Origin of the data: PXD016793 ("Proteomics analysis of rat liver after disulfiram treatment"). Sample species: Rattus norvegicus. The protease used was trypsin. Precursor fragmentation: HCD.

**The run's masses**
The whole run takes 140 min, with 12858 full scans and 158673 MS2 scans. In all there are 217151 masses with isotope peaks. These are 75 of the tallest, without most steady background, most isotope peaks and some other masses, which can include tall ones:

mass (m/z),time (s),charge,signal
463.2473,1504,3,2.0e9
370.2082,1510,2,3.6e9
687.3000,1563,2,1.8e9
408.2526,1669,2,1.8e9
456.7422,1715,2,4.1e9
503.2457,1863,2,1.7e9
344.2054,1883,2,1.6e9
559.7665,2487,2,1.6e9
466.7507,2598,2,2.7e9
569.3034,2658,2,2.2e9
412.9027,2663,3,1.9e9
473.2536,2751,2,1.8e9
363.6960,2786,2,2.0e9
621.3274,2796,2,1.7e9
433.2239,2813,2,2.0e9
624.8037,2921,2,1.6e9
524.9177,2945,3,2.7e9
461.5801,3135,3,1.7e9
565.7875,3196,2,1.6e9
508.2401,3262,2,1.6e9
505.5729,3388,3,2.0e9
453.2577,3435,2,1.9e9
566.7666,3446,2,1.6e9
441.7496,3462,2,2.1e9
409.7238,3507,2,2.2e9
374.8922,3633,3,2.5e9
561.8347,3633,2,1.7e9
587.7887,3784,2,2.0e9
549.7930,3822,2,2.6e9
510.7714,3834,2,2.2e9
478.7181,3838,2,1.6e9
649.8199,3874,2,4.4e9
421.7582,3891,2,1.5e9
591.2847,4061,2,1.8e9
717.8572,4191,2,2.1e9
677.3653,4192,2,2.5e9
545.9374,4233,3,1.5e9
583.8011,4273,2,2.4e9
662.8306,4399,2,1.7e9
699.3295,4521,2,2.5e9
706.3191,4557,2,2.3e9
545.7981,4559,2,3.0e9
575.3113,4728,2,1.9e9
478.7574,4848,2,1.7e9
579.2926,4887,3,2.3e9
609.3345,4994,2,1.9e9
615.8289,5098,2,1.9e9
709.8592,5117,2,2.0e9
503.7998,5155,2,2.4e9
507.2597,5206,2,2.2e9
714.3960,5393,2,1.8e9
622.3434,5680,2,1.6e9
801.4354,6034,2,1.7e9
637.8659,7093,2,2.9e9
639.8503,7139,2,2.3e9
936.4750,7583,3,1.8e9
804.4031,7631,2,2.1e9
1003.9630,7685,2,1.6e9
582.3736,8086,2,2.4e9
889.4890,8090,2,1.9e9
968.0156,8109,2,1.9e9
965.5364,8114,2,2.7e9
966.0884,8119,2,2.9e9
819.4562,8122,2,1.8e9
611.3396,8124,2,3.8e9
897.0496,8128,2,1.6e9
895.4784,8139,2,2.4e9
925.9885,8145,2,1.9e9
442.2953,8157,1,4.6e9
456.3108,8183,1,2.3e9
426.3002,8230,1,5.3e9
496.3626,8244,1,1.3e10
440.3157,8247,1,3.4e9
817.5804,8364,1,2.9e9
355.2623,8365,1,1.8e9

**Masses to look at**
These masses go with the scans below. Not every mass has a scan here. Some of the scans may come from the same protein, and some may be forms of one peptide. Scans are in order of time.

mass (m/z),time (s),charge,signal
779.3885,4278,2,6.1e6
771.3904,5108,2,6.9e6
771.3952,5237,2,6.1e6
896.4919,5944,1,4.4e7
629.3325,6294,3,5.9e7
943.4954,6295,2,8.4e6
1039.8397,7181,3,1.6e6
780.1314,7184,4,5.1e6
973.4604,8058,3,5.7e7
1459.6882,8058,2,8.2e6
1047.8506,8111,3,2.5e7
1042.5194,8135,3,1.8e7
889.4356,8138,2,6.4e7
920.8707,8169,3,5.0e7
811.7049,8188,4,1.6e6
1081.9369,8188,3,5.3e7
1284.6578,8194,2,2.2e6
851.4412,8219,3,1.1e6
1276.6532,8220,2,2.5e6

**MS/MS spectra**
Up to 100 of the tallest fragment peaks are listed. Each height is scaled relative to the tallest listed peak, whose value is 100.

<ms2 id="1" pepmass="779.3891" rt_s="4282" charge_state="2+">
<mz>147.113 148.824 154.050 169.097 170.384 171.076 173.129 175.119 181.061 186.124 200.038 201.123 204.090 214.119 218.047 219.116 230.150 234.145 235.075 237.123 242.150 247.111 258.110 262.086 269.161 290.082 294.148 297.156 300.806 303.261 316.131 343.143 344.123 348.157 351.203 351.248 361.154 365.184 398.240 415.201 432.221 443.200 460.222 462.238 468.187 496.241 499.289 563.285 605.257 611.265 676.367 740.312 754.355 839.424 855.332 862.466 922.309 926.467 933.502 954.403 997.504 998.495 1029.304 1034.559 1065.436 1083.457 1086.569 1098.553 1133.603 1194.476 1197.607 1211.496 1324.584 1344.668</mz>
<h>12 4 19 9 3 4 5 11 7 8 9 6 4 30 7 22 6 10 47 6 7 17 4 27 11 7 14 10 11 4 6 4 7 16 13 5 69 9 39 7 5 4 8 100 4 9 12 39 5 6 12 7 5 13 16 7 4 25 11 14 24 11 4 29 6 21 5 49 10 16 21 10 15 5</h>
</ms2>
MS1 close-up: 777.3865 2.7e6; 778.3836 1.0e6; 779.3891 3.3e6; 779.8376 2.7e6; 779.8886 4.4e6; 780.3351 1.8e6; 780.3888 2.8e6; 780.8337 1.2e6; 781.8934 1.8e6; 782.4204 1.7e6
Matched peaks: 147.113 = y(1) | 294.148 = y(2) | 365.184 = y(3) | 462.238 = y(4) | 563.285 = y(5) | 676.367 = y(6) | 839.424 = y(7) | 926.467 = y(8) | 997.504 = y(9) | 1098.553 = y(10) | 1197.607 = y(11) | 1344.668 = y(12) | 214.119 = b(2) | 361.154 = b(3) | 460.222 = b(4) | 230.150 = y(2)-CH4SO | 348.157 = y(3)-NH3 | 398.240 = y(4)-CH4SO | 499.289 = y(5)-CH4SO | 862.466 = y(8)-CH4SO | 933.502 = y(9)-CH4SO | 297.156 = b(3)-CH4SO | 343.143 = b(3)-H2O | 344.123 = b(3)-NH3 | 443.200 = b(4)-NH3 | 186.124 = a(2) | 169.097 = internal PA | 173.129 = internal VT-CO | 201.123 = internal VT | 219.116 = internal M(+15.99)V-CO | 247.111 = internal M(+15.99)V | 262.086 = internal NM(+15.99) | 316.131 = internal PAM(+15.99)
Best match: VNM(+15.99)VTASYITPAM(+15.99)K (99%)
Protein: Alpha-aminoadipic semialdehyde synthase, mitochondrial (Aass, A2VCW9)
Probably mixed in: SM(+15.99)IQEVDEDFDSK (2+), giving 234.145 = y(2) | 235.075 = b(2) | 496.241 = y(4) | 605.257 = b(5) | 611.265 = y(5) | 740.312 = y(6) | 855.332 = y(7) | 954.403 = y(8) | 1324.584 = y(11)

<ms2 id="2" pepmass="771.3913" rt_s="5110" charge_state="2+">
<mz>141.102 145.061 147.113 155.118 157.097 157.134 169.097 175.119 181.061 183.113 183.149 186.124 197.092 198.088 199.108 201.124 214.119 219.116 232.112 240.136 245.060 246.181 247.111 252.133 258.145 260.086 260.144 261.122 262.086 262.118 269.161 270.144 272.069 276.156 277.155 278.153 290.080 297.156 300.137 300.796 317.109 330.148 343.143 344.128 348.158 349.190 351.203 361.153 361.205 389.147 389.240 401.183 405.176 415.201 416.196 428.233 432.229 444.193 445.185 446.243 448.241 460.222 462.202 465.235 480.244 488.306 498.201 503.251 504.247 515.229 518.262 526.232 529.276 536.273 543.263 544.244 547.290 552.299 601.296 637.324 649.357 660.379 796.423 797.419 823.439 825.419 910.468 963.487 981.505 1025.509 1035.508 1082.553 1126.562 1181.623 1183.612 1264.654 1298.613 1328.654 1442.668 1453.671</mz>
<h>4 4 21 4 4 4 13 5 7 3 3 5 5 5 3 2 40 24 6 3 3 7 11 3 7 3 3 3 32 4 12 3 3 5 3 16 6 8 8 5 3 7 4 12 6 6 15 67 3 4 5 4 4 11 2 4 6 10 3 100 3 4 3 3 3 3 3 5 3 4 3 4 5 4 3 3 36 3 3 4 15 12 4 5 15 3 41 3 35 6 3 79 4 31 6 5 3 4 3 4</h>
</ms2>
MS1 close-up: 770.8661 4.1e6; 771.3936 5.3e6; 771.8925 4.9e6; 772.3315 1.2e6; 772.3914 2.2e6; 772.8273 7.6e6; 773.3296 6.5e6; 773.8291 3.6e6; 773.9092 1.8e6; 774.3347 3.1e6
Relative to scan 1, the neutral mass is about 16.00 Da lighter. Recurring here: that scan's b(2), b(3), b(4) and y(1). Moved by the same mass: scan 1's y(2) to 278.153, y(3) to 349.190, y(4) to 446.243, y(5) to 547.290, y(6) to 660.379.
Matched peaks: 147.113 = y(1) | 278.153 = y(2) | 349.190 = y(3) | 446.243 = y(4) | 547.290 = y(5) | 660.379 = y(6) | 823.439 = y(7) | 910.468 = y(8) | 981.505 = y(9) | 1082.553 = y(10) | 1181.623 = y(11) | 1328.654 = y(12) | 214.119 = b(2) | 361.153 = b(3) | 460.222 = b(4) | 260.144 = y(2)-H2O | 428.233 = y(4)-H2O | 529.276 = y(5)-H2O | 963.487 = y(9)-H2O | 1264.654 = y(12)-CH4SO | 197.092 = b(2)-NH3 | 297.156 = b(3)-CH4SO | 343.143 = b(3)-H2O | 344.128 = b(3)-NH3 | 543.263 = b(5)-H2O | 544.244 = b(5)-NH3 | 186.124 = a(2) | 432.229 = a(4) | 141.102 = internal PA-CO | 169.097 = internal PA | 183.113 = internal VT-H2O | 199.108 = internal TP | 201.124 = internal VT | 219.116 = internal M(+15.99)V-CO | 247.111 = internal M(+15.99)V | 252.133 = internal TPA-H2O | 262.086 = internal NM(+15.99) | 270.144 = internal TPA | 277.155 = internal YI | 300.137 = internal PAM | 330.148 = internal M(+15.99)VT-H2O | 348.158 = internal M(+15.99)VT | 401.183 = internal TPAM | 462.202 = internal NM(+15.99)VT | 465.235 = internal SYIT
Best match: VNM(+15.99)VTASYITPAMK (99%)
Protein: Alpha-aminoadipic semialdehyde synthase, mitochondrial (Aass, A2VCW9)
Probably mixed in: VGSGDTNNFPYLEK (2+), giving 157.097 = b(2) | 276.156 = y(2) | 389.240 = y(3) | 552.299 = y(4) | 649.357 = y(5) | 796.423 = y(6)

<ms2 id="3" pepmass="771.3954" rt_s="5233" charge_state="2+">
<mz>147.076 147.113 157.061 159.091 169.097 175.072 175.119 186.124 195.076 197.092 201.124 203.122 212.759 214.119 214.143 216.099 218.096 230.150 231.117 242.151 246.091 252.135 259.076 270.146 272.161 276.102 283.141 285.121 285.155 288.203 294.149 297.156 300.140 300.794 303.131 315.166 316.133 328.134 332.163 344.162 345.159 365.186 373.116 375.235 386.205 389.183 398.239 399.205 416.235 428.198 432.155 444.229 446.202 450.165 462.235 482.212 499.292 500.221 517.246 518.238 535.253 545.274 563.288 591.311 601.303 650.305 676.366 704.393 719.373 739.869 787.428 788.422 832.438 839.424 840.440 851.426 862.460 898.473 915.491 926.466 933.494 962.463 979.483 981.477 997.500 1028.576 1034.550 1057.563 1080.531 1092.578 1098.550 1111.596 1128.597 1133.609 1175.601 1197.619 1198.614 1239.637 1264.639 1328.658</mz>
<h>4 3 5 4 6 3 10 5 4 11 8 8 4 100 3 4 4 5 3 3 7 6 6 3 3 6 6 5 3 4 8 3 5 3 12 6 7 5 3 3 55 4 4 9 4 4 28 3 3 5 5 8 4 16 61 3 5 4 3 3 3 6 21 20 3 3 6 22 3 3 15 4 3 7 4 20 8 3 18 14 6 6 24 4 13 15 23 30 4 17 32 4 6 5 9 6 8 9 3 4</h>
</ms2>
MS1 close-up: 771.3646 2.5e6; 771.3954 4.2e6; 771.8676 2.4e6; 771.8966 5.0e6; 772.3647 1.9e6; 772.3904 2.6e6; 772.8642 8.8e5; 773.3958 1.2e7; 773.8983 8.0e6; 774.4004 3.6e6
Same precursor as scan 2, but 2 min later. A modification may sit on another residue here, which would move the fragments between the two sites. The peaks in common include scan 2's b(2), y(1) and y(12).
Matched peaks: 147.113 = y(1) | 294.149 = y(2) | 365.186 = y(3) | 462.235 = y(4) | 563.288 = y(5) | 676.366 = y(6) | 926.466 = y(8) | 997.500 = y(9) | 1098.550 = y(10) | 1197.619 = y(11) | 1328.658 = y(12) | 214.119 = b(2) | 345.159 = b(3) | 444.229 = b(4) | 545.274 = b(5) | 979.483 = b(9) | 1080.531 = b(10) | 230.150 = y(2)-CH4SO | 398.239 = y(4)-CH4SO | 1034.550 = y(10)-CH4SO | 197.092 = b(2)-NH3 | 328.134 = b(3)-NH3 | 962.463 = b(9)-NH3 | 186.124 = a(2) | 416.235 = a(4) | 169.097 = internal PA | 201.124 = internal VT | 203.122 = internal MV-CO | 218.096 = internal NM-CO | 231.117 = internal MV | 246.091 = internal NM | 252.135 = internal TPA-H2O | 270.146 = internal TPA | 272.161 = internal VTA | 316.133 = internal PAM(+15.99) | 332.163 = internal MVT | 1198.614 = y(11) iso1
Best match: VNMVTASYITPAM(+15.99)K (90%)
Protein: Alpha-aminoadipic semialdehyde synthase, mitochondrial (Aass, A2VCW9)
Probably mixed in: SSQM(+15.99)LQM(+15.99)LESSLR (2+), giving 175.072 = b(2) | 175.119 = y(1) | 288.203 = y(2) | 303.131 = b(3) | 375.235 = y(3) | 450.165 = b(4) | 591.311 = y(5) | 704.393 = y(6) | 851.426 = y(7) | 1092.578 = y(9)

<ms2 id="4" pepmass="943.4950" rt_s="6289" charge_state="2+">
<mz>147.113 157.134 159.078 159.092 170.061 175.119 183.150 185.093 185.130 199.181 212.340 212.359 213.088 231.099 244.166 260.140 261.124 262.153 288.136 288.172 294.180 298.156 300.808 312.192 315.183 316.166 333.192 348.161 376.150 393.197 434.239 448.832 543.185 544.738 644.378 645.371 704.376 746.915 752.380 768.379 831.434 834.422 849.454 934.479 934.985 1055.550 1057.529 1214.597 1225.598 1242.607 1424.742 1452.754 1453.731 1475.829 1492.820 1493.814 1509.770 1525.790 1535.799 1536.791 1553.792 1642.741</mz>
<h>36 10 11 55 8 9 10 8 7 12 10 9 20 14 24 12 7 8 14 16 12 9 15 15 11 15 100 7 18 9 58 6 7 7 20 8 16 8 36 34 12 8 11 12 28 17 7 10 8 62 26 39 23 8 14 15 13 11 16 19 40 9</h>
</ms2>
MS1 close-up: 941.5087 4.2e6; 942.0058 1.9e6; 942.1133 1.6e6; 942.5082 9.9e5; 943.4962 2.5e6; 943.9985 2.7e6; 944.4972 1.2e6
Matched peaks: 147.113 = y(1) | 333.192 = y(2) | 434.239 = y(3) | 644.378 = y(5) | 1055.550 = y(9) | 1492.820 = y(13) | 746.915 = y(13)++ | 231.099 = b(2) | 831.434 = b(7) | 1057.529 = b(9) | 1242.607 = b(11) | 1452.754 = b(13) | 1553.792 = b(14) | 315.183 = y(2)-H2O | 316.166 = y(2)-NH3 | 213.088 = b(2)-H2O | 376.150 = b(3)-H2O | 1424.742 = a(13) | 1525.790 = a(14) | 934.479 = parent-H2O++ | 934.985 = parent-NH3++ | 157.134 = internal AL-CO | 185.130 = internal AL | 260.140 = internal TW-CO | 261.124 = internal YP | 288.136 = internal TW | 294.180 = internal PLT-H2O | 312.192 = internal PLT | 159.092 = Imm-W | 1493.814 = y(13) iso1
Best match: ETYPALRPEANPLTWK (99%)
Protein: Alpha-aminoadipic semialdehyde synthase, mitochondrial (Aass, A2VCW9)

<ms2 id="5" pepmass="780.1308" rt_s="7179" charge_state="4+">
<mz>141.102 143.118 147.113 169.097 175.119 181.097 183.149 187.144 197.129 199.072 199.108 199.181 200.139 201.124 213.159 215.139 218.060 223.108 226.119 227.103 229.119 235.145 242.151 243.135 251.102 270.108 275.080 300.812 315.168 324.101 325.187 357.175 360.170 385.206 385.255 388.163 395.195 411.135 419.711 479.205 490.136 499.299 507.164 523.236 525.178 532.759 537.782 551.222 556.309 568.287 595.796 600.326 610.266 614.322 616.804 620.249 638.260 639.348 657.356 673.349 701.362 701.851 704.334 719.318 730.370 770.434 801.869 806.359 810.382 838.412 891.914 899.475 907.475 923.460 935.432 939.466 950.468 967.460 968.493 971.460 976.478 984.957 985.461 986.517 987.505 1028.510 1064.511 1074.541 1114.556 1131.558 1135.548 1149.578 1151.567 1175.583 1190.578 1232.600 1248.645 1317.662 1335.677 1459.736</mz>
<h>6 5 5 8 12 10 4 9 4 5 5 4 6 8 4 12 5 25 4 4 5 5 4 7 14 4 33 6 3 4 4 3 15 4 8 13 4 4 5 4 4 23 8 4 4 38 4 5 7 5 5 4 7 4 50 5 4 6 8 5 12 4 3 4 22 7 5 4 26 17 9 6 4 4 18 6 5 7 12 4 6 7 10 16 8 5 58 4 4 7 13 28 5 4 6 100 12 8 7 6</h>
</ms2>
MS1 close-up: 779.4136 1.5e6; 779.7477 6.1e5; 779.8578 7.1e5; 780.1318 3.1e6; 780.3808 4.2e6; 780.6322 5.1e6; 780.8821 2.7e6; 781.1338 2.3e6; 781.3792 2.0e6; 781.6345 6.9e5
Matched peaks: 175.119 = y(1) | 385.255 = y(3) | 499.299 = y(4) | 614.322 = y(5) | 701.362 = y(6) | 838.412 = y(7) | 419.711 = y(7)++ | 967.460 = y(8) | 1064.511 = y(9) | 532.759 = y(9)++ | 1135.548 = y(10) | 1232.600 = y(11) | 616.804 = y(11)++ | 673.349 = y(12)++ | 701.851 = y(13)++ | 1459.736 = y(14) | 730.370 = y(14)++ | 810.382 = y(15)++ | 891.914 = y(16)++ | 935.432 = y(17)++ | 984.957 = y(18)++ | 200.139 = b(2) | 315.168 = b(3) | 556.309 = b(6) | 657.356 = b(7) | 770.434 = b(8) | 899.475 = b(9) | 986.517 = b(10) | 1149.578 = b(11) | 1248.645 = b(12) | 1335.677 = b(13) | 801.869 = y(15)-NH3++ | 639.348 = b(7)-H2O | 968.493 = b(10)-H2O | 1131.558 = b(11)-H2O | 1317.662 = b(13)-H2O | 141.102 = internal PA-CO | 169.097 = internal PA | 187.144 = internal TI-CO | 197.129 = internal TI-H2O | 199.108 = internal PE-CO | 201.124 = internal DL-CO | 215.139 = internal TI | 218.060 = internal C(+57.02)G | 223.108 = internal SY-CO | 227.103 = internal PE | 229.119 = internal DL | 242.151 = internal LGA | 243.135 = internal IE | 251.102 = internal SY | 275.080 = internal C(+57.02)GG | 324.101 = internal YC(+57.02) | 325.187 = internal NPL | 357.175 = internal DLGA | 388.163 = internal C(+57.02)GGL | 395.195 = internal PAPE | 411.135 = internal SYC(+57.02) | 985.461 = y(18)++ iso1
Best match: AKDLGATIESYVSYC(+57.02)GGLPAPEHSDNPLR (99%)
Protein: Alpha-aminoadipic semialdehyde synthase, mitochondrial (Aass, A2VCW9)

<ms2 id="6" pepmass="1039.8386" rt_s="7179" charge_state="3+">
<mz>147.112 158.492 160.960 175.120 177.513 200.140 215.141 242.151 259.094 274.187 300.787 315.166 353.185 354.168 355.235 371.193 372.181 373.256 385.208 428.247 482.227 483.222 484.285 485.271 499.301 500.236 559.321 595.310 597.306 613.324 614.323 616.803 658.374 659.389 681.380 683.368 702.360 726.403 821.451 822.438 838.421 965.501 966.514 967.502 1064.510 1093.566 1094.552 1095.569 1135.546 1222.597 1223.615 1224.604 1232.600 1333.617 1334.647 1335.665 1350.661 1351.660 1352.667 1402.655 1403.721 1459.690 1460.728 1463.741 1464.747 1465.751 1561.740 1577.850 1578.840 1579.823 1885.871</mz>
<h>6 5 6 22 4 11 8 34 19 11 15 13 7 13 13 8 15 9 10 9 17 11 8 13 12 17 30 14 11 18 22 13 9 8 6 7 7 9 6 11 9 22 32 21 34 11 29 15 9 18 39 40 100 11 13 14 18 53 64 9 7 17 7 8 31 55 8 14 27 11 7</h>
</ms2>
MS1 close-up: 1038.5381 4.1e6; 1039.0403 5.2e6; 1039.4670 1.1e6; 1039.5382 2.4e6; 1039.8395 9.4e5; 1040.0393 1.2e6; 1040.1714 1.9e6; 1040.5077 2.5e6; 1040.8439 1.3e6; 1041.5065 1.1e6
The same neutral mass as scan 5, at another charge and at about the same time. Shared peaks include scan 5's y(1), y(4), y(5), y(7), y(9), y(10), y(11) and y(11)++.
Matched peaks: 175.120 = y(1) | 499.301 = y(4) | 614.323 = y(5) | 838.421 = y(7) | 1064.510 = y(9) | 1135.546 = y(10) | 1232.600 = y(11) | 616.803 = y(11)++ | 1459.690 = y(27)++ | 200.140 = b(2) | 315.166 = b(3) | 428.247 = b(4) | 485.271 = b(5) | 1335.665 = b(13) | 1885.871 = b(18) | 597.306 = y(5)-NH3 | 242.151 = internal LGA
Best match: AKDLGATIESYVSYC(+57.02)GGLPAPEHSDNPLR (90%)
Protein: Alpha-aminoadipic semialdehyde synthase, mitochondrial (Aass, A2VCW9)
Probably mixed in: EELQLLQEQGSYVGEVVR (2+), giving 259.094 = b(2) | 274.187 = y(2) | 373.256 = y(3) | 500.236 = b(4) | 559.321 = y(5) | 726.403 = b(6) | 821.451 = y(7) | 965.501 = y(9) | 1093.566 = y(10) | 1222.597 = y(11) | 1350.661 = y(12) | 1463.741 = y(13)

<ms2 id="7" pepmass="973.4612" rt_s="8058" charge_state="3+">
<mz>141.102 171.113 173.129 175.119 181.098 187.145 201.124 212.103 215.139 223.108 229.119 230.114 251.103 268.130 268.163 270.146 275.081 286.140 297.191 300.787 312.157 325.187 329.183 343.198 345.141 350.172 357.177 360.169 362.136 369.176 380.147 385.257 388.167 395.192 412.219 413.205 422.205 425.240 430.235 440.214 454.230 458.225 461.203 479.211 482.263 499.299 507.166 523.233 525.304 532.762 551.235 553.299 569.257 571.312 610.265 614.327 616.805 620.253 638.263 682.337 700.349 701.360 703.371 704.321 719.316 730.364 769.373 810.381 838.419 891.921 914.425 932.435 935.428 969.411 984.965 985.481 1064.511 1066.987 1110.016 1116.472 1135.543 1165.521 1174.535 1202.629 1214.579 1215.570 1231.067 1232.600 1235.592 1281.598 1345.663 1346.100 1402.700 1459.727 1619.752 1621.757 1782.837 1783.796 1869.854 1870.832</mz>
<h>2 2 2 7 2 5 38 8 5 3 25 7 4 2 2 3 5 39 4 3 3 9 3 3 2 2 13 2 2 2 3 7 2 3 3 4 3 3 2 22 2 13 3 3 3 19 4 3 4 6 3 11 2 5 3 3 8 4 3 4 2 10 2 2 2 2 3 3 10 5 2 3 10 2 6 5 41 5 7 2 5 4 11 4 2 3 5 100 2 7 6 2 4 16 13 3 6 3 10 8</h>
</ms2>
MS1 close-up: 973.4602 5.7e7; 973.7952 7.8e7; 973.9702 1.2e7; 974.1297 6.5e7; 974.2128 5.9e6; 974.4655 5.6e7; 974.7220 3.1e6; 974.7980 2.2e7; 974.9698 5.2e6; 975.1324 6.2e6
Relative to scan 6, this peptide measures about 199.13 Da lighter. Shared peaks include that scan's y(1), y(4), y(5), y(7), y(9), y(10), y(11) and y(11)++. Moved by the same mass: scan 6's b(4) to 229.119 (b(2) here), b(5) to 286.140 (b(3) here).
Matched peaks: 175.119 = y(1) | 385.257 = y(3) | 499.299 = y(4) | 614.327 = y(5) | 701.360 = y(6) | 838.419 = y(7) | 1064.511 = y(9) | 532.762 = y(9)++ | 1135.543 = y(10) | 1232.600 = y(11) | 616.805 = y(11)++ | 1345.663 = y(12) | 1402.700 = y(13) | 1459.727 = y(14) | 730.364 = y(14)++ | 1619.752 = y(15) | 810.381 = y(15)++ | 1782.837 = y(16) | 891.921 = y(16)++ | 1869.854 = y(17) | 935.428 = y(17)++ | 984.965 = y(18)++ | 1110.016 = y(20)++ | 1174.535 = y(21)++ | 1231.067 = y(22)++ | 1281.598 = y(23)++ | 229.119 = b(2) | 286.140 = b(3) | 357.177 = b(4) | 458.225 = b(5) | 571.312 = b(6) | 700.349 = b(7) | 1783.796 = b(17) | 482.263 = y(4)-NH3 | 1214.579 = y(11)-H2O | 1215.570 = y(11)-NH3 | 1165.521 = y(21)-H2O++ | 268.130 = b(3)-H2O | 440.214 = b(5)-H2O | 553.299 = b(6)-H2O | 682.337 = b(7)-H2O | 769.373 = b(8)-H2O | 932.435 = b(9)-H2O | 201.124 = a(2) | 329.183 = a(4) | 171.113 = internal LG | 187.145 = internal TI-CO | 212.103 = internal NP | 215.139 = internal TI | 223.108 = internal SY-CO | 230.114 = internal GAT | 251.103 = internal SY | 268.163 = internal GLP | 275.081 = internal C(+57.02)GG | 325.187 = internal NPL | 343.198 = internal LGAT | 350.172 = internal SYV | 362.136 = internal ESY-H2O | 380.147 = internal ESY | 388.167 = internal C(+57.02)GGL | 395.192 = internal PAPE | 479.211 = internal ESYV
Best match: DLGATIESYVSYC(+57.02)GGLPAPEHSDNPLR (99%)
Protein: Alpha-aminoadipic semialdehyde synthase, mitochondrial (Aass, A2VCW9)

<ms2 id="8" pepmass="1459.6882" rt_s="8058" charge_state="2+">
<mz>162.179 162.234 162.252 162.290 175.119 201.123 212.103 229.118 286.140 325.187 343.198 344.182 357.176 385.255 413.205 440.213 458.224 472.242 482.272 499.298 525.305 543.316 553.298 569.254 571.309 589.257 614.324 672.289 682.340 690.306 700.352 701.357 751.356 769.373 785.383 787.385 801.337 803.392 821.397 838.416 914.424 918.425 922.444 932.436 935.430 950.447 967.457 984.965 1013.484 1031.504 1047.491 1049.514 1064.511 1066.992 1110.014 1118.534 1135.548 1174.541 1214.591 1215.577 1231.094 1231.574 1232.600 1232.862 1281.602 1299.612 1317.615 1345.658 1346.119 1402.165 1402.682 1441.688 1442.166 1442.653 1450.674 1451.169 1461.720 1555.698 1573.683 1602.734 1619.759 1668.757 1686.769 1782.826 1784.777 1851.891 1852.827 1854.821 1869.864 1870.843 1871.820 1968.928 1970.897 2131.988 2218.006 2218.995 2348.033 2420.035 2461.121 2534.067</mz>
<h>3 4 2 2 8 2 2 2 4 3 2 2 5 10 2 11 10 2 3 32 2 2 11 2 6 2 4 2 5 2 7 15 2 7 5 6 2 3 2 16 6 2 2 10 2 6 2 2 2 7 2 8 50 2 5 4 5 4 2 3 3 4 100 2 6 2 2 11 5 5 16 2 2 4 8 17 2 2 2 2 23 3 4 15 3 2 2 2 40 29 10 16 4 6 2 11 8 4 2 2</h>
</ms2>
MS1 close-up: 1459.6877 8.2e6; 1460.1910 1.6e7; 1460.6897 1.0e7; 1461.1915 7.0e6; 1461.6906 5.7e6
The same neutral mass as scan 7, at another charge and at about the same time. Recurring here: that scan's y(15), y(16), y(17), y(17)++, y(18)++, y(20)++, y(21)++ and y(23)++.
Matched peaks: 175.119 = y(1) | 385.255 = y(3) | 499.298 = y(4) | 614.324 = y(5) | 701.357 = y(6) | 838.416 = y(7) | 967.457 = y(8) | 1064.511 = y(9) | 1135.548 = y(10) | 1232.600 = y(11) | 1619.759 = y(15) | 1782.826 = y(16) | 1869.864 = y(17) | 935.430 = y(17)++ | 1968.928 = y(18) | 984.965 = y(18)++ | 2131.988 = y(19) | 1110.014 = y(20)++ | 1174.541 = y(21)++ | 2461.121 = y(22) | 1281.602 = y(23)++ | 1402.165 = y(26)++ | 229.118 = b(2) | 286.140 = b(3) | 357.176 = b(4) | 458.224 = b(5) | 571.309 = b(6) | 700.352 = b(7) | 787.385 = b(8) | 950.447 = b(9) | 1049.514 = b(10) | 1299.612 = b(12) | 1573.683 = b(15) | 1686.769 = b(16) | 2218.006 = b(21) | 482.272 = y(4)-NH3 | 821.397 = y(7)-NH3 | 1047.491 = y(9)-NH3 | 1214.591 = y(11)-H2O | 1215.577 = y(11)-NH3 | 1602.734 = y(15)-NH3 | 1852.827 = y(17)-NH3 | 440.213 = b(5)-H2O | 553.298 = b(6)-H2O | 682.340 = b(7)-H2O | 769.373 = b(8)-H2O | 932.436 = b(9)-H2O | 1031.504 = b(10)-H2O | 1118.534 = b(11)-H2O | 1668.757 = b(16)-H2O | 201.123 = a(2) | 543.316 = a(6) | 1450.674 = parent-H2O++ | 1451.169 = parent-NH3++ | 212.103 = internal NP | 325.187 = internal NPL | 343.198 = internal LGAT | 344.182 = internal TIE
Best match: DLGATIESYVSYC(+57.02)GGLPAPEHSDNPLR (99%)
Protein: Alpha-aminoadipic semialdehyde synthase, mitochondrial (Aass, A2VCW9)

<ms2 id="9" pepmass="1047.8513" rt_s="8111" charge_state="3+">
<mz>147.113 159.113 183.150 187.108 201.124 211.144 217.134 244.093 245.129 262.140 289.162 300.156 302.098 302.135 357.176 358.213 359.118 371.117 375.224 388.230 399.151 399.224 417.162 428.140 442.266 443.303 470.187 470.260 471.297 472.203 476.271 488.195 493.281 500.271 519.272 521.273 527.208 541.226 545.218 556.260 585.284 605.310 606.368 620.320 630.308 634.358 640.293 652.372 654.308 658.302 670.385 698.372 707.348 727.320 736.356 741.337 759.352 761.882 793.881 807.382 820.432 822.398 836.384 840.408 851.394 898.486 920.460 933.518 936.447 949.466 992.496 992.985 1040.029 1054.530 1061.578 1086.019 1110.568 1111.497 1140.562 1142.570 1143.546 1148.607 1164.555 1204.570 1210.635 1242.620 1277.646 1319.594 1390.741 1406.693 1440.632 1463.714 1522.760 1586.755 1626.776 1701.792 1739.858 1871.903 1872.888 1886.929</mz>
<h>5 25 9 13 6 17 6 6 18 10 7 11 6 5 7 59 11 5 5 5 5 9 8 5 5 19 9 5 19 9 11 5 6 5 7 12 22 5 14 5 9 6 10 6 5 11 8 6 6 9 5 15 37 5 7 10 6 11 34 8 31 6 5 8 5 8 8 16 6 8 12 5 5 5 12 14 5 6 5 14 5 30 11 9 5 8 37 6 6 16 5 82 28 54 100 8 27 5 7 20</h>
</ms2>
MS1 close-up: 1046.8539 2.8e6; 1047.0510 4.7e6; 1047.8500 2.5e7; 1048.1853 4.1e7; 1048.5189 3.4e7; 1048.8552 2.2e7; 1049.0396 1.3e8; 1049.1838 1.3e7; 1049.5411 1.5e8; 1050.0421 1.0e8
Matched peaks: 147.113 = y(1) | 262.140 = y(2) | 375.224 = y(3) | 476.271 = y(4) | 605.310 = y(5) | 736.356 = y(6) | 807.382 = y(7) | 1204.570 = y(10) | 1319.594 = y(11) | 1586.755 = y(14) | 793.881 = y(14)++ | 1701.792 = y(15) | 851.394 = y(15)++ | 1871.903 = y(17) | 936.447 = y(17)++ | 992.985 = y(18)++ | 1086.019 = y(20)++ | 1142.570 = y(21)++ | 1242.620 = y(23)++ | 187.108 = b(2) | 302.135 = b(3) | 417.162 = b(4) | 488.195 = b(5) | 545.218 = b(6) | 658.302 = b(7) | 759.352 = b(8) | 1522.760 = y(14)-CH4SO | 761.882 = y(14)-CH4SO++ | 1110.568 = y(21)-CH4SO++ | 399.151 = b(4)-H2O | 470.187 = b(5)-H2O | 527.208 = b(6)-H2O | 640.293 = b(7)-H2O | 741.337 = b(8)-H2O | 840.408 = b(9)-H2O | 159.113 = a(2) | 630.308 = a(7) | 244.093 = internal DAG | 300.156 = internal IGE | 302.098 = internal DDA | 357.176 = internal DAGI | 359.118 = internal DDAG | 399.224 = internal VIGE
Best match: SVDDAGITVIGELGLDPGLDHM(+15.99)LAMETIDK (99%)
Protein: Alpha-aminoadipic semialdehyde synthase, mitochondrial (Aass, A2VCW9)

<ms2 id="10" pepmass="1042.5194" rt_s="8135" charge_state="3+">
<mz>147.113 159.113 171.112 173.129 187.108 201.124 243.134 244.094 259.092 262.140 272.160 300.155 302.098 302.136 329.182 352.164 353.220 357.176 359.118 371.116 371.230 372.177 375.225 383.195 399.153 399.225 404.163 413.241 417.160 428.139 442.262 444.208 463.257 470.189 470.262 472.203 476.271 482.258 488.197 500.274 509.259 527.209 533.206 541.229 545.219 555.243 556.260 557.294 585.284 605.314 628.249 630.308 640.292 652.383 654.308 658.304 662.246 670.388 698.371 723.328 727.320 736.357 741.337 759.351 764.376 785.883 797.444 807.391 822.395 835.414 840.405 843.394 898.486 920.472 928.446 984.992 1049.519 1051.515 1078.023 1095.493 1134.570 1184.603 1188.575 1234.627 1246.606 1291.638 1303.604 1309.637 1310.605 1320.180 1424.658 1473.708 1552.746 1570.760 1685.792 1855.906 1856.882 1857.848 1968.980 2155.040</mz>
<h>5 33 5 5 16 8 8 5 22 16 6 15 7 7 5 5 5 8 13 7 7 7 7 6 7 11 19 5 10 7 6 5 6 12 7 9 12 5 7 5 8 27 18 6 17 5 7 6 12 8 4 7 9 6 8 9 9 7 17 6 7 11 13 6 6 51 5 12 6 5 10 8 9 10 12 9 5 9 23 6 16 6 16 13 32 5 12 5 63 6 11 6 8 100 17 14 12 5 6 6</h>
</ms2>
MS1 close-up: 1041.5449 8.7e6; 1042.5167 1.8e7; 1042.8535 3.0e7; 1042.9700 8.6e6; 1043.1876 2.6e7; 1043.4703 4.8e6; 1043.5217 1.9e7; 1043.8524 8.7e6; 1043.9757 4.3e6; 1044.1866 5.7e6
Compared with scan 9, this peptide measures about 16.00 Da lighter. Recurring here: scan 9's b(8), y(1), y(2), y(3), y(4), y(5), y(6) and y(7). Moved by the same mass, divided by the ion's charge: scan 9's y(10) to 1188.575, y(11) to 1303.604, y(14) to 1570.760, y(14)++ to 785.883, y(15) to 1685.792.
Matched peaks: 147.113 = y(1) | 262.140 = y(2) | 375.225 = y(3) | 476.271 = y(4) | 605.314 = y(5) | 736.357 = y(6) | 807.391 = y(7) | 920.472 = y(8) | 1051.515 = y(9) | 1188.575 = y(10) | 1303.604 = y(11) | 1473.708 = y(13) | 1570.760 = y(14) | 785.883 = y(14)++ | 1685.792 = y(15) | 843.394 = y(15)++ | 1855.906 = y(17) | 928.446 = y(17)++ | 1968.980 = y(18) | 984.992 = y(18)++ | 1049.519 = y(19)++ | 2155.040 = y(20) | 1078.023 = y(20)++ | 1134.570 = y(21)++ | 1234.627 = y(23)++ | 187.108 = b(2) | 302.136 = b(3) | 417.160 = b(4) | 488.197 = b(5) | 545.219 = b(6) | 658.304 = b(7) | 759.351 = b(8) | 1552.746 = y(14)-H2O | 399.153 = b(4)-H2O | 470.189 = b(5)-H2O | 527.209 = b(6)-H2O | 640.292 = b(7)-H2O | 741.337 = b(8)-H2O | 840.405 = b(9)-H2O | 159.113 = a(2) | 630.308 = a(7) | 171.112 = internal GI | 173.129 = internal TV-CO | 201.124 = internal TV | 243.134 = internal EL | 244.094 = internal DAG | 272.160 = internal GIT | 300.155 = internal IGE | 302.098 = internal DDA | 357.176 = internal DAGI | 359.118 = internal DDAG | 371.230 = internal GITV | 383.195 = internal GLDP | 399.225 = internal VIGE | 413.241 = internal IGEL
Best match: SVDDAGITVIGELGLDPGLDHMLAMETIDK (99%)
Protein: Alpha-aminoadipic semialdehyde synthase, mitochondrial (Aass, A2VCW9)

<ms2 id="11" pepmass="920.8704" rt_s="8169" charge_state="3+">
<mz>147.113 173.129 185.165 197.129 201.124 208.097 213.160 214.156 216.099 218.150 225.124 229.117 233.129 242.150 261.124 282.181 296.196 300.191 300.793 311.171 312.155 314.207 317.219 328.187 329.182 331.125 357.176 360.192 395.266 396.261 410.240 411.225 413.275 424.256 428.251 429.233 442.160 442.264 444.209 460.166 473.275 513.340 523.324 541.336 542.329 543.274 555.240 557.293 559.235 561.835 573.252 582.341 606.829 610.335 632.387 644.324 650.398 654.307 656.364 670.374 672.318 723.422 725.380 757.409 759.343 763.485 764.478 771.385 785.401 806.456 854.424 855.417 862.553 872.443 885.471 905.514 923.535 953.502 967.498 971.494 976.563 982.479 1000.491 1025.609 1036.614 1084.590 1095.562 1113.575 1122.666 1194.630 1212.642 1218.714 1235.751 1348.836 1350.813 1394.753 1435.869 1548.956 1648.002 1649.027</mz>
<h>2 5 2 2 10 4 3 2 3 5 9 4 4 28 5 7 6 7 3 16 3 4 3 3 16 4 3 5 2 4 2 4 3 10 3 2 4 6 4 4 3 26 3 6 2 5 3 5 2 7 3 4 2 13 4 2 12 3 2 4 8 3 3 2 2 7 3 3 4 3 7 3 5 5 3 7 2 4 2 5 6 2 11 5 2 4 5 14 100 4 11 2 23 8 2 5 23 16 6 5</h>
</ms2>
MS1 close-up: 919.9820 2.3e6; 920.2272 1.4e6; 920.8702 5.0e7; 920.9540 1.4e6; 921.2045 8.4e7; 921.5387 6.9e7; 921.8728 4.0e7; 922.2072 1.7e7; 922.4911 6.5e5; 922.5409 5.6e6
Matched peaks: 147.113 = y(1) | 218.150 = y(2) | 317.219 = y(3) | 513.340 = y(5) | 650.398 = y(6) | 763.485 = y(7) | 862.553 = y(8) | 1025.609 = y(9) | 1122.666 = y(10) | 561.835 = y(10)++ | 1235.751 = y(11) | 1348.836 = y(12) | 1435.869 = y(13) | 1548.956 = y(14) | 1648.002 = y(15) | 242.150 = b(2) | 329.182 = b(3) | 442.264 = b(4) | 541.336 = b(5) | 670.374 = b(6) | 757.409 = b(7) | 885.471 = b(8) | 1000.491 = b(9) | 1113.575 = b(10) | 1212.642 = b(11) | 201.124 = y(2)-NH3 | 300.191 = y(3)-NH3 | 1218.714 = y(11)-NH3 | 225.124 = b(2)-NH3 | 311.171 = b(3)-H2O | 312.155 = b(3)-NH3 | 424.256 = b(4)-H2O | 523.324 = b(5)-H2O | 982.479 = b(9)-H2O | 1095.562 = b(10)-H2O | 1194.630 = b(11)-H2O | 1394.753 = b(13)-H2O | 214.156 = a(2) | 185.165 = internal LV-CO | 197.129 = internal PV | 213.160 = internal LV | 216.099 = internal QS | 229.117 = internal VE | 233.129 = internal PY-CO | 261.124 = internal PY | 296.196 = internal PVV | 314.207 = internal ISL | 328.187 = internal DLV | 331.125 = internal SQD | 357.176 = internal QDL | 360.192 = internal PYV | 413.275 = internal LVIS | 428.251 = internal QSLV | 429.233 = internal SLVE | 444.209 = internal VESQ | 460.166 = internal ESQD | 473.275 = internal LPYV | 610.335 = internal PYVLH
Best match: LQSLVESQDLVISLLPYVLHPVVAK (99%)
Protein: Alpha-aminoadipic semialdehyde synthase, mitochondrial (Aass, A2VCW9)

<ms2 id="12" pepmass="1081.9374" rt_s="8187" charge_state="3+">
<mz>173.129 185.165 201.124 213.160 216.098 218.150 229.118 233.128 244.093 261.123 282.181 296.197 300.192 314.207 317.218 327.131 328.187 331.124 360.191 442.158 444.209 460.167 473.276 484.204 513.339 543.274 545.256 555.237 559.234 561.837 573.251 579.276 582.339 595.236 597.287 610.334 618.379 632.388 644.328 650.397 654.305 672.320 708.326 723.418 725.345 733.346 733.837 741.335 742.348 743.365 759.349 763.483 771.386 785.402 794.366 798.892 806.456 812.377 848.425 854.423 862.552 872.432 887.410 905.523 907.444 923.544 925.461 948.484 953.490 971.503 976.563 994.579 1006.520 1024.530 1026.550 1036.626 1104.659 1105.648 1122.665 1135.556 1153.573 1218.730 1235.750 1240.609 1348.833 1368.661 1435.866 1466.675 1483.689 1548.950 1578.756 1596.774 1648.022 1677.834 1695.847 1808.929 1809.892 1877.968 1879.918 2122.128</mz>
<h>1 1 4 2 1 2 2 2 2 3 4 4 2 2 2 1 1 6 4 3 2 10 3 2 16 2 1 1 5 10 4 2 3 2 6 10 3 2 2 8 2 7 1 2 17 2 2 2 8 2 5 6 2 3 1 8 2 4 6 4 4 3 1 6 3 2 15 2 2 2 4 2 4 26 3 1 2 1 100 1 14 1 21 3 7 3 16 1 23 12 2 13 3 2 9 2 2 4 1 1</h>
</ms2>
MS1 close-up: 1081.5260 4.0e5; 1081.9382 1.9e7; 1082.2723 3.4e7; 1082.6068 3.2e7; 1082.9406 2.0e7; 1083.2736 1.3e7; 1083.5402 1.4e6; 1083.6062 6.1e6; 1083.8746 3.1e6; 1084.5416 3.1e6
Compared with scan 11, this peptide measures about 483.20 Da heavier. Recurring here: scan 11's y(8), y(10), y(10)++, y(11), y(12), y(13), y(14) and y(15). Shifted by that mass: scan 11's b(2) to 725.345 (b(6) here), b(3) to 812.377 (b(7) here), b(4) to 925.461 (b(8) here), b(5) to 1024.530 (b(9) here), b(6) to 1153.573 (b(10) here).
Matched peaks: 218.150 = y(2) | 317.218 = y(3) | 513.339 = y(5) | 650.397 = y(6) | 763.483 = y(7) | 862.552 = y(8) | 1122.665 = y(10) | 561.837 = y(10)++ | 1235.750 = y(11) | 618.379 = y(11)++ | 1348.833 = y(12) | 1435.866 = y(13) | 1548.950 = y(14) | 1648.022 = y(15) | 484.204 = b(4) | 597.287 = b(5) | 725.345 = b(6) | 812.377 = b(7) | 925.461 = b(8) | 1024.530 = b(9) | 1153.573 = b(10) | 1240.609 = b(11) | 1368.661 = b(12) | 1483.689 = b(13) | 742.348 = b(13)++ | 1596.774 = b(14) | 798.892 = b(14)++ | 1695.847 = b(15) | 848.425 = b(15)++ | 1808.929 = b(16) | 948.484 = b(17)++ | 2122.128 = b(19) | 201.124 = y(2)-NH3 | 300.192 = y(3)-NH3 | 1105.648 = y(10)-NH3 | 1218.730 = y(11)-NH3 | 579.276 = b(5)-H2O | 708.326 = b(6)-NH3 | 794.366 = b(7)-H2O | 907.444 = b(8)-H2O | 1006.520 = b(9)-H2O | 1135.556 = b(10)-H2O | 1466.675 = b(13)-NH3 | 733.346 = b(13)-H2O++ | 733.837 = b(13)-NH3++ | 1578.756 = b(14)-H2O | 1677.834 = b(15)-H2O | 185.165 = internal LV-CO | 213.160 = internal LV | 216.098 = internal QS | 229.118 = internal VE | 233.128 = internal PY-CO | 244.093 = internal QD | 261.123 = internal PY | 296.197 = internal PVV | 314.207 = internal ISL | 328.187 = internal DLV | 331.124 = internal SQD | 360.191 = internal PYV | 444.209 = internal VESQ | 460.167 = internal ESQD | 473.276 = internal LPYV | 610.334 = internal PYVLH
Best match: (-17.03)-QEDKLQSLVESQDLVISLLPYVLHPVVAK (99%)
Protein: Alpha-aminoadipic semialdehyde synthase, mitochondrial (Aass, A2VCW9)

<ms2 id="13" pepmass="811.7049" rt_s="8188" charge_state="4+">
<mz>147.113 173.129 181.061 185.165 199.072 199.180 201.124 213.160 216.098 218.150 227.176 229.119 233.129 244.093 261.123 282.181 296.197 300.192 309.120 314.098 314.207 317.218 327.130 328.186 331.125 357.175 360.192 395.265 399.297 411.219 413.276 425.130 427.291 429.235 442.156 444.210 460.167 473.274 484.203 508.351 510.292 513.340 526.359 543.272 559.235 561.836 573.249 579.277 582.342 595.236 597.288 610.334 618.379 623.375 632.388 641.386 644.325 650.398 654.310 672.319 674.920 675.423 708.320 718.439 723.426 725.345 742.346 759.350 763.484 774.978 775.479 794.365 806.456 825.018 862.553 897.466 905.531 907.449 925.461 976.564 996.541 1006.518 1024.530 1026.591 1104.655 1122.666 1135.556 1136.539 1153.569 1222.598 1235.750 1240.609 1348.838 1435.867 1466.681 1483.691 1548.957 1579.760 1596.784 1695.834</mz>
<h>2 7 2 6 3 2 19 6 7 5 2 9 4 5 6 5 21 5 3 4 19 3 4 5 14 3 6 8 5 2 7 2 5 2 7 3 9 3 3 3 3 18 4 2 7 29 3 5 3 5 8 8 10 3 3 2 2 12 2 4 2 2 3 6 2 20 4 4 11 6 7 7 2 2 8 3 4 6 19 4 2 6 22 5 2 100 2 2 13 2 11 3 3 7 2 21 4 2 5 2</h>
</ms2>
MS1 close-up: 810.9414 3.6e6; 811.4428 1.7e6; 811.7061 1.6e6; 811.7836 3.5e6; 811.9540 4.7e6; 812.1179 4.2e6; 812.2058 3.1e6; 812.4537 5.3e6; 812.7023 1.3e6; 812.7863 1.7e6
The same neutral mass as scan 12, in a different charge state and at about the same time. Recurring here: scan 12's y(8), y(10), y(10)++, y(11), y(11)++, y(12), y(13) and y(14).
Matched peaks: 147.113 = y(1) | 218.150 = y(2) | 317.218 = y(3) | 513.340 = y(5) | 650.398 = y(6) | 763.484 = y(7) | 862.553 = y(8) | 1122.666 = y(10) | 561.836 = y(10)++ | 1235.750 = y(11) | 618.379 = y(11)++ | 1348.838 = y(12) | 674.920 = y(12)++ | 1435.867 = y(13) | 718.439 = y(13)++ | 1548.957 = y(14) | 774.978 = y(14)++ | 484.203 = b(4) | 597.288 = b(5) | 725.345 = b(6) | 925.461 = b(8) | 1024.530 = b(9) | 1153.569 = b(10) | 1240.609 = b(11) | 1483.691 = b(13) | 742.346 = b(13)++ | 1596.784 = b(14) | 1695.834 = b(15) | 201.124 = y(2)-NH3 | 300.192 = y(3)-NH3 | 579.277 = b(5)-H2O | 708.320 = b(6)-NH3 | 794.365 = b(7)-H2O | 907.449 = b(8)-H2O | 1006.518 = b(9)-H2O | 1135.556 = b(10)-H2O | 1136.539 = b(10)-NH3 | 1222.598 = b(11)-H2O | 1579.760 = b(14)-NH3 | 897.466 = a(8) | 996.541 = a(9) | 185.165 = internal LV-CO | 199.180 = internal LL-CO | 213.160 = internal LV | 216.098 = internal QS | 227.176 = internal LL | 229.119 = internal VE | 233.129 = internal PY-CO | 244.093 = internal QD | 261.123 = internal PY | 296.197 = internal PVV | 314.207 = internal ISL | 328.186 = internal DLV | 331.125 = internal SQD | 357.175 = internal QDL | 360.192 = internal PYV | 413.276 = internal LVIS | 427.291 = internal ISLL | 429.235 = internal SLVE | 444.210 = internal VESQ | 460.167 = internal ESQD | 473.274 = internal LPYV | 610.334 = internal PYVLH | 675.423 = y(12)++ iso1 | 775.479 = y(14)++ iso1
Best match: (-17.03)-QEDKLQSLVESQDLVISLLPYVLHPVVAK (99%)
Protein: Alpha-aminoadipic semialdehyde synthase, mitochondrial (Aass, A2VCW9)

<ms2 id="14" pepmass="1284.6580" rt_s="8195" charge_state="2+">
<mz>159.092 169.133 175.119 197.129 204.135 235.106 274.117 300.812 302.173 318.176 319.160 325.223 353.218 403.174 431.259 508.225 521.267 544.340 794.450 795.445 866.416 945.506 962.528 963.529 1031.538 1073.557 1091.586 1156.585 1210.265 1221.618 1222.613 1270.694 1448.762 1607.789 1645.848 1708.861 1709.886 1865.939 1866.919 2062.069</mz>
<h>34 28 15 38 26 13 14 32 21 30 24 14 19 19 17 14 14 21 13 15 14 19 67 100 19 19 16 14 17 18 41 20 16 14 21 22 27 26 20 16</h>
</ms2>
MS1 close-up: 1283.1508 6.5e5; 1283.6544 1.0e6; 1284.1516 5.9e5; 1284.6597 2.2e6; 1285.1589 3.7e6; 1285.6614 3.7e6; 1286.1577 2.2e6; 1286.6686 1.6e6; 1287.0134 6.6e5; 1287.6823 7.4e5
Matched peaks: 204.135 = y(2) | 318.176 = y(3) | 431.259 = y(4) | 544.340 = y(5) | 794.450 = y(7) | 962.528 = y(9) | 1221.618 = y(11) | 1448.762 = y(13) | 1708.861 = y(15) | 235.106 = b(2) | 508.225 = b(4) | 945.506 = y(9)-NH3 | 1073.557 = y(10)-NH3 | 403.174 = b(3)-H2O | 353.218 = internal PVGV | 159.092 = Imm-W
Best match: FSWSPVGVLM(+15.99)NIMQPASYLLNGK (99%)
Protein: Alpha-aminoadipic semialdehyde synthase, mitochondrial (Aass, A2VCW9)

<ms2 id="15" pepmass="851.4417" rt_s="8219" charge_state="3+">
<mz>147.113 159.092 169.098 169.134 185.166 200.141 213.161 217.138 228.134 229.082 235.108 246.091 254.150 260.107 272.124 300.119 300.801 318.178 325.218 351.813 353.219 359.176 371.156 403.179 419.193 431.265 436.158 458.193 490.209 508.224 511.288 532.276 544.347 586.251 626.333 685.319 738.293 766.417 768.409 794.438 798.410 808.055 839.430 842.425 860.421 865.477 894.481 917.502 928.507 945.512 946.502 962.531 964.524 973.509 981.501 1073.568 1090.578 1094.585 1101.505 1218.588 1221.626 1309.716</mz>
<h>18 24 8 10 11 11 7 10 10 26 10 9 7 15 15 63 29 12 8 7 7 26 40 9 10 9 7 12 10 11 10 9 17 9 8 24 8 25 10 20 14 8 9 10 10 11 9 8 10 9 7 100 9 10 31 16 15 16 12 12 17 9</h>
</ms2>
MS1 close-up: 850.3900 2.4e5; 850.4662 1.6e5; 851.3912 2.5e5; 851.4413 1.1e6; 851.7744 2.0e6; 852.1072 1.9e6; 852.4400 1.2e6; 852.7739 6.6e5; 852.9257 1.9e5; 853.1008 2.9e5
Relative to scan 14, the neutral mass is about 16.00 Da lighter. The peaks in common include scan 14's b(2), b(4), y(3), y(4), y(5), y(7), y(9) and y(11).
Matched peaks: 147.113 = y(1) | 318.178 = y(3) | 431.265 = y(4) | 544.347 = y(5) | 794.438 = y(7) | 865.477 = y(8) | 962.531 = y(9) | 1090.578 = y(10) | 1221.626 = y(11) | 235.108 = b(2) | 508.224 = b(4) | 860.421 = b(8) | 973.509 = b(9) | 1218.588 = b(11) | 945.512 = y(9)-NH3 | 1073.568 = y(10)-NH3 | 403.179 = b(3)-H2O | 490.209 = b(4)-H2O | 842.425 = b(8)-H2O | 254.150 = internal PVG | 353.219 = internal PVGV | 359.176 = internal LMN | 419.193 = internal PASY | 532.276 = internal PASYL | 159.092 = Imm-W
Best match: FSWSPVGVLMNIMQPASYLLNGK (99%)
Protein: Alpha-aminoadipic semialdehyde synthase, mitochondrial (Aass, A2VCW9)

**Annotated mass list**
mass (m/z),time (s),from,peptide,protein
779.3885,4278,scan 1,VNM(+15.99)VTASYITPAM(+15.99)K,Aass
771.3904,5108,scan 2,VNM(+15.99)VTASYITPAMK,Aass
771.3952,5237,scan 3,VNMVTASYITPAM(+15.99)K,Aass
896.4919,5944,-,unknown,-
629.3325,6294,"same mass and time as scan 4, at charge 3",ETYPALRPEANPLTWK,Aass
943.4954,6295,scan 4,ETYPALRPEANPLTWK,Aass
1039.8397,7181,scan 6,AKDLGATIESYVSYC(+57.02)GGLPAPEHSDNPLR,Aass
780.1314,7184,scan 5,AKDLGATIESYVSYC(+57.02)GGLPAPEHSDNPLR,Aass
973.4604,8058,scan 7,DLGATIESYVSYC(+57.02)GGLPAPEHSDNPLR,Aass
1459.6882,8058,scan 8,DLGATIESYVSYC(+57.02)GGLPAPEHSDNPLR,Aass
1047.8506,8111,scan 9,SVDDAGITVIGELGLDPGLDHM(+15.99)LAMETIDK,Aass
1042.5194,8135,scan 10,SVDDAGITVIGELGLDPGLDHMLAMETIDK,Aass
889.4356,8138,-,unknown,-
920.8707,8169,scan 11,LQSLVESQDLVISLLPYVLHPVVAK,Aass
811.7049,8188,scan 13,(-17.03)-QEDKLQSLVESQDLVISLLPYVLHPVVAK,Aass
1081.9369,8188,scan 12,(-17.03)-QEDKLQSLVESQDLVISLLPYVLHPVVAK,Aass
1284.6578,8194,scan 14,FSWSPVGVLM(+15.99)NIMQPASYLLNGK,Aass
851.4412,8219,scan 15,FSWSPVGVLMNIMQPASYLLNGK,Aass
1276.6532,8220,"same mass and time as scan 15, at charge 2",FSWSPVGVLMNIMQPASYLLNGK,Aass

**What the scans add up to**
- Scans 1, 2, 3, 4, 5, 6, 7, 8, 9, 10, 11, 12, 13, 14 and 15: 8 peptides of Alpha-aminoadipic semialdehyde synthase, mitochondrial (Aass, A2VCW9). These scans cover residues 536-564, 571-584, 589-647, 650-672 and 746-761 of its 926 residues.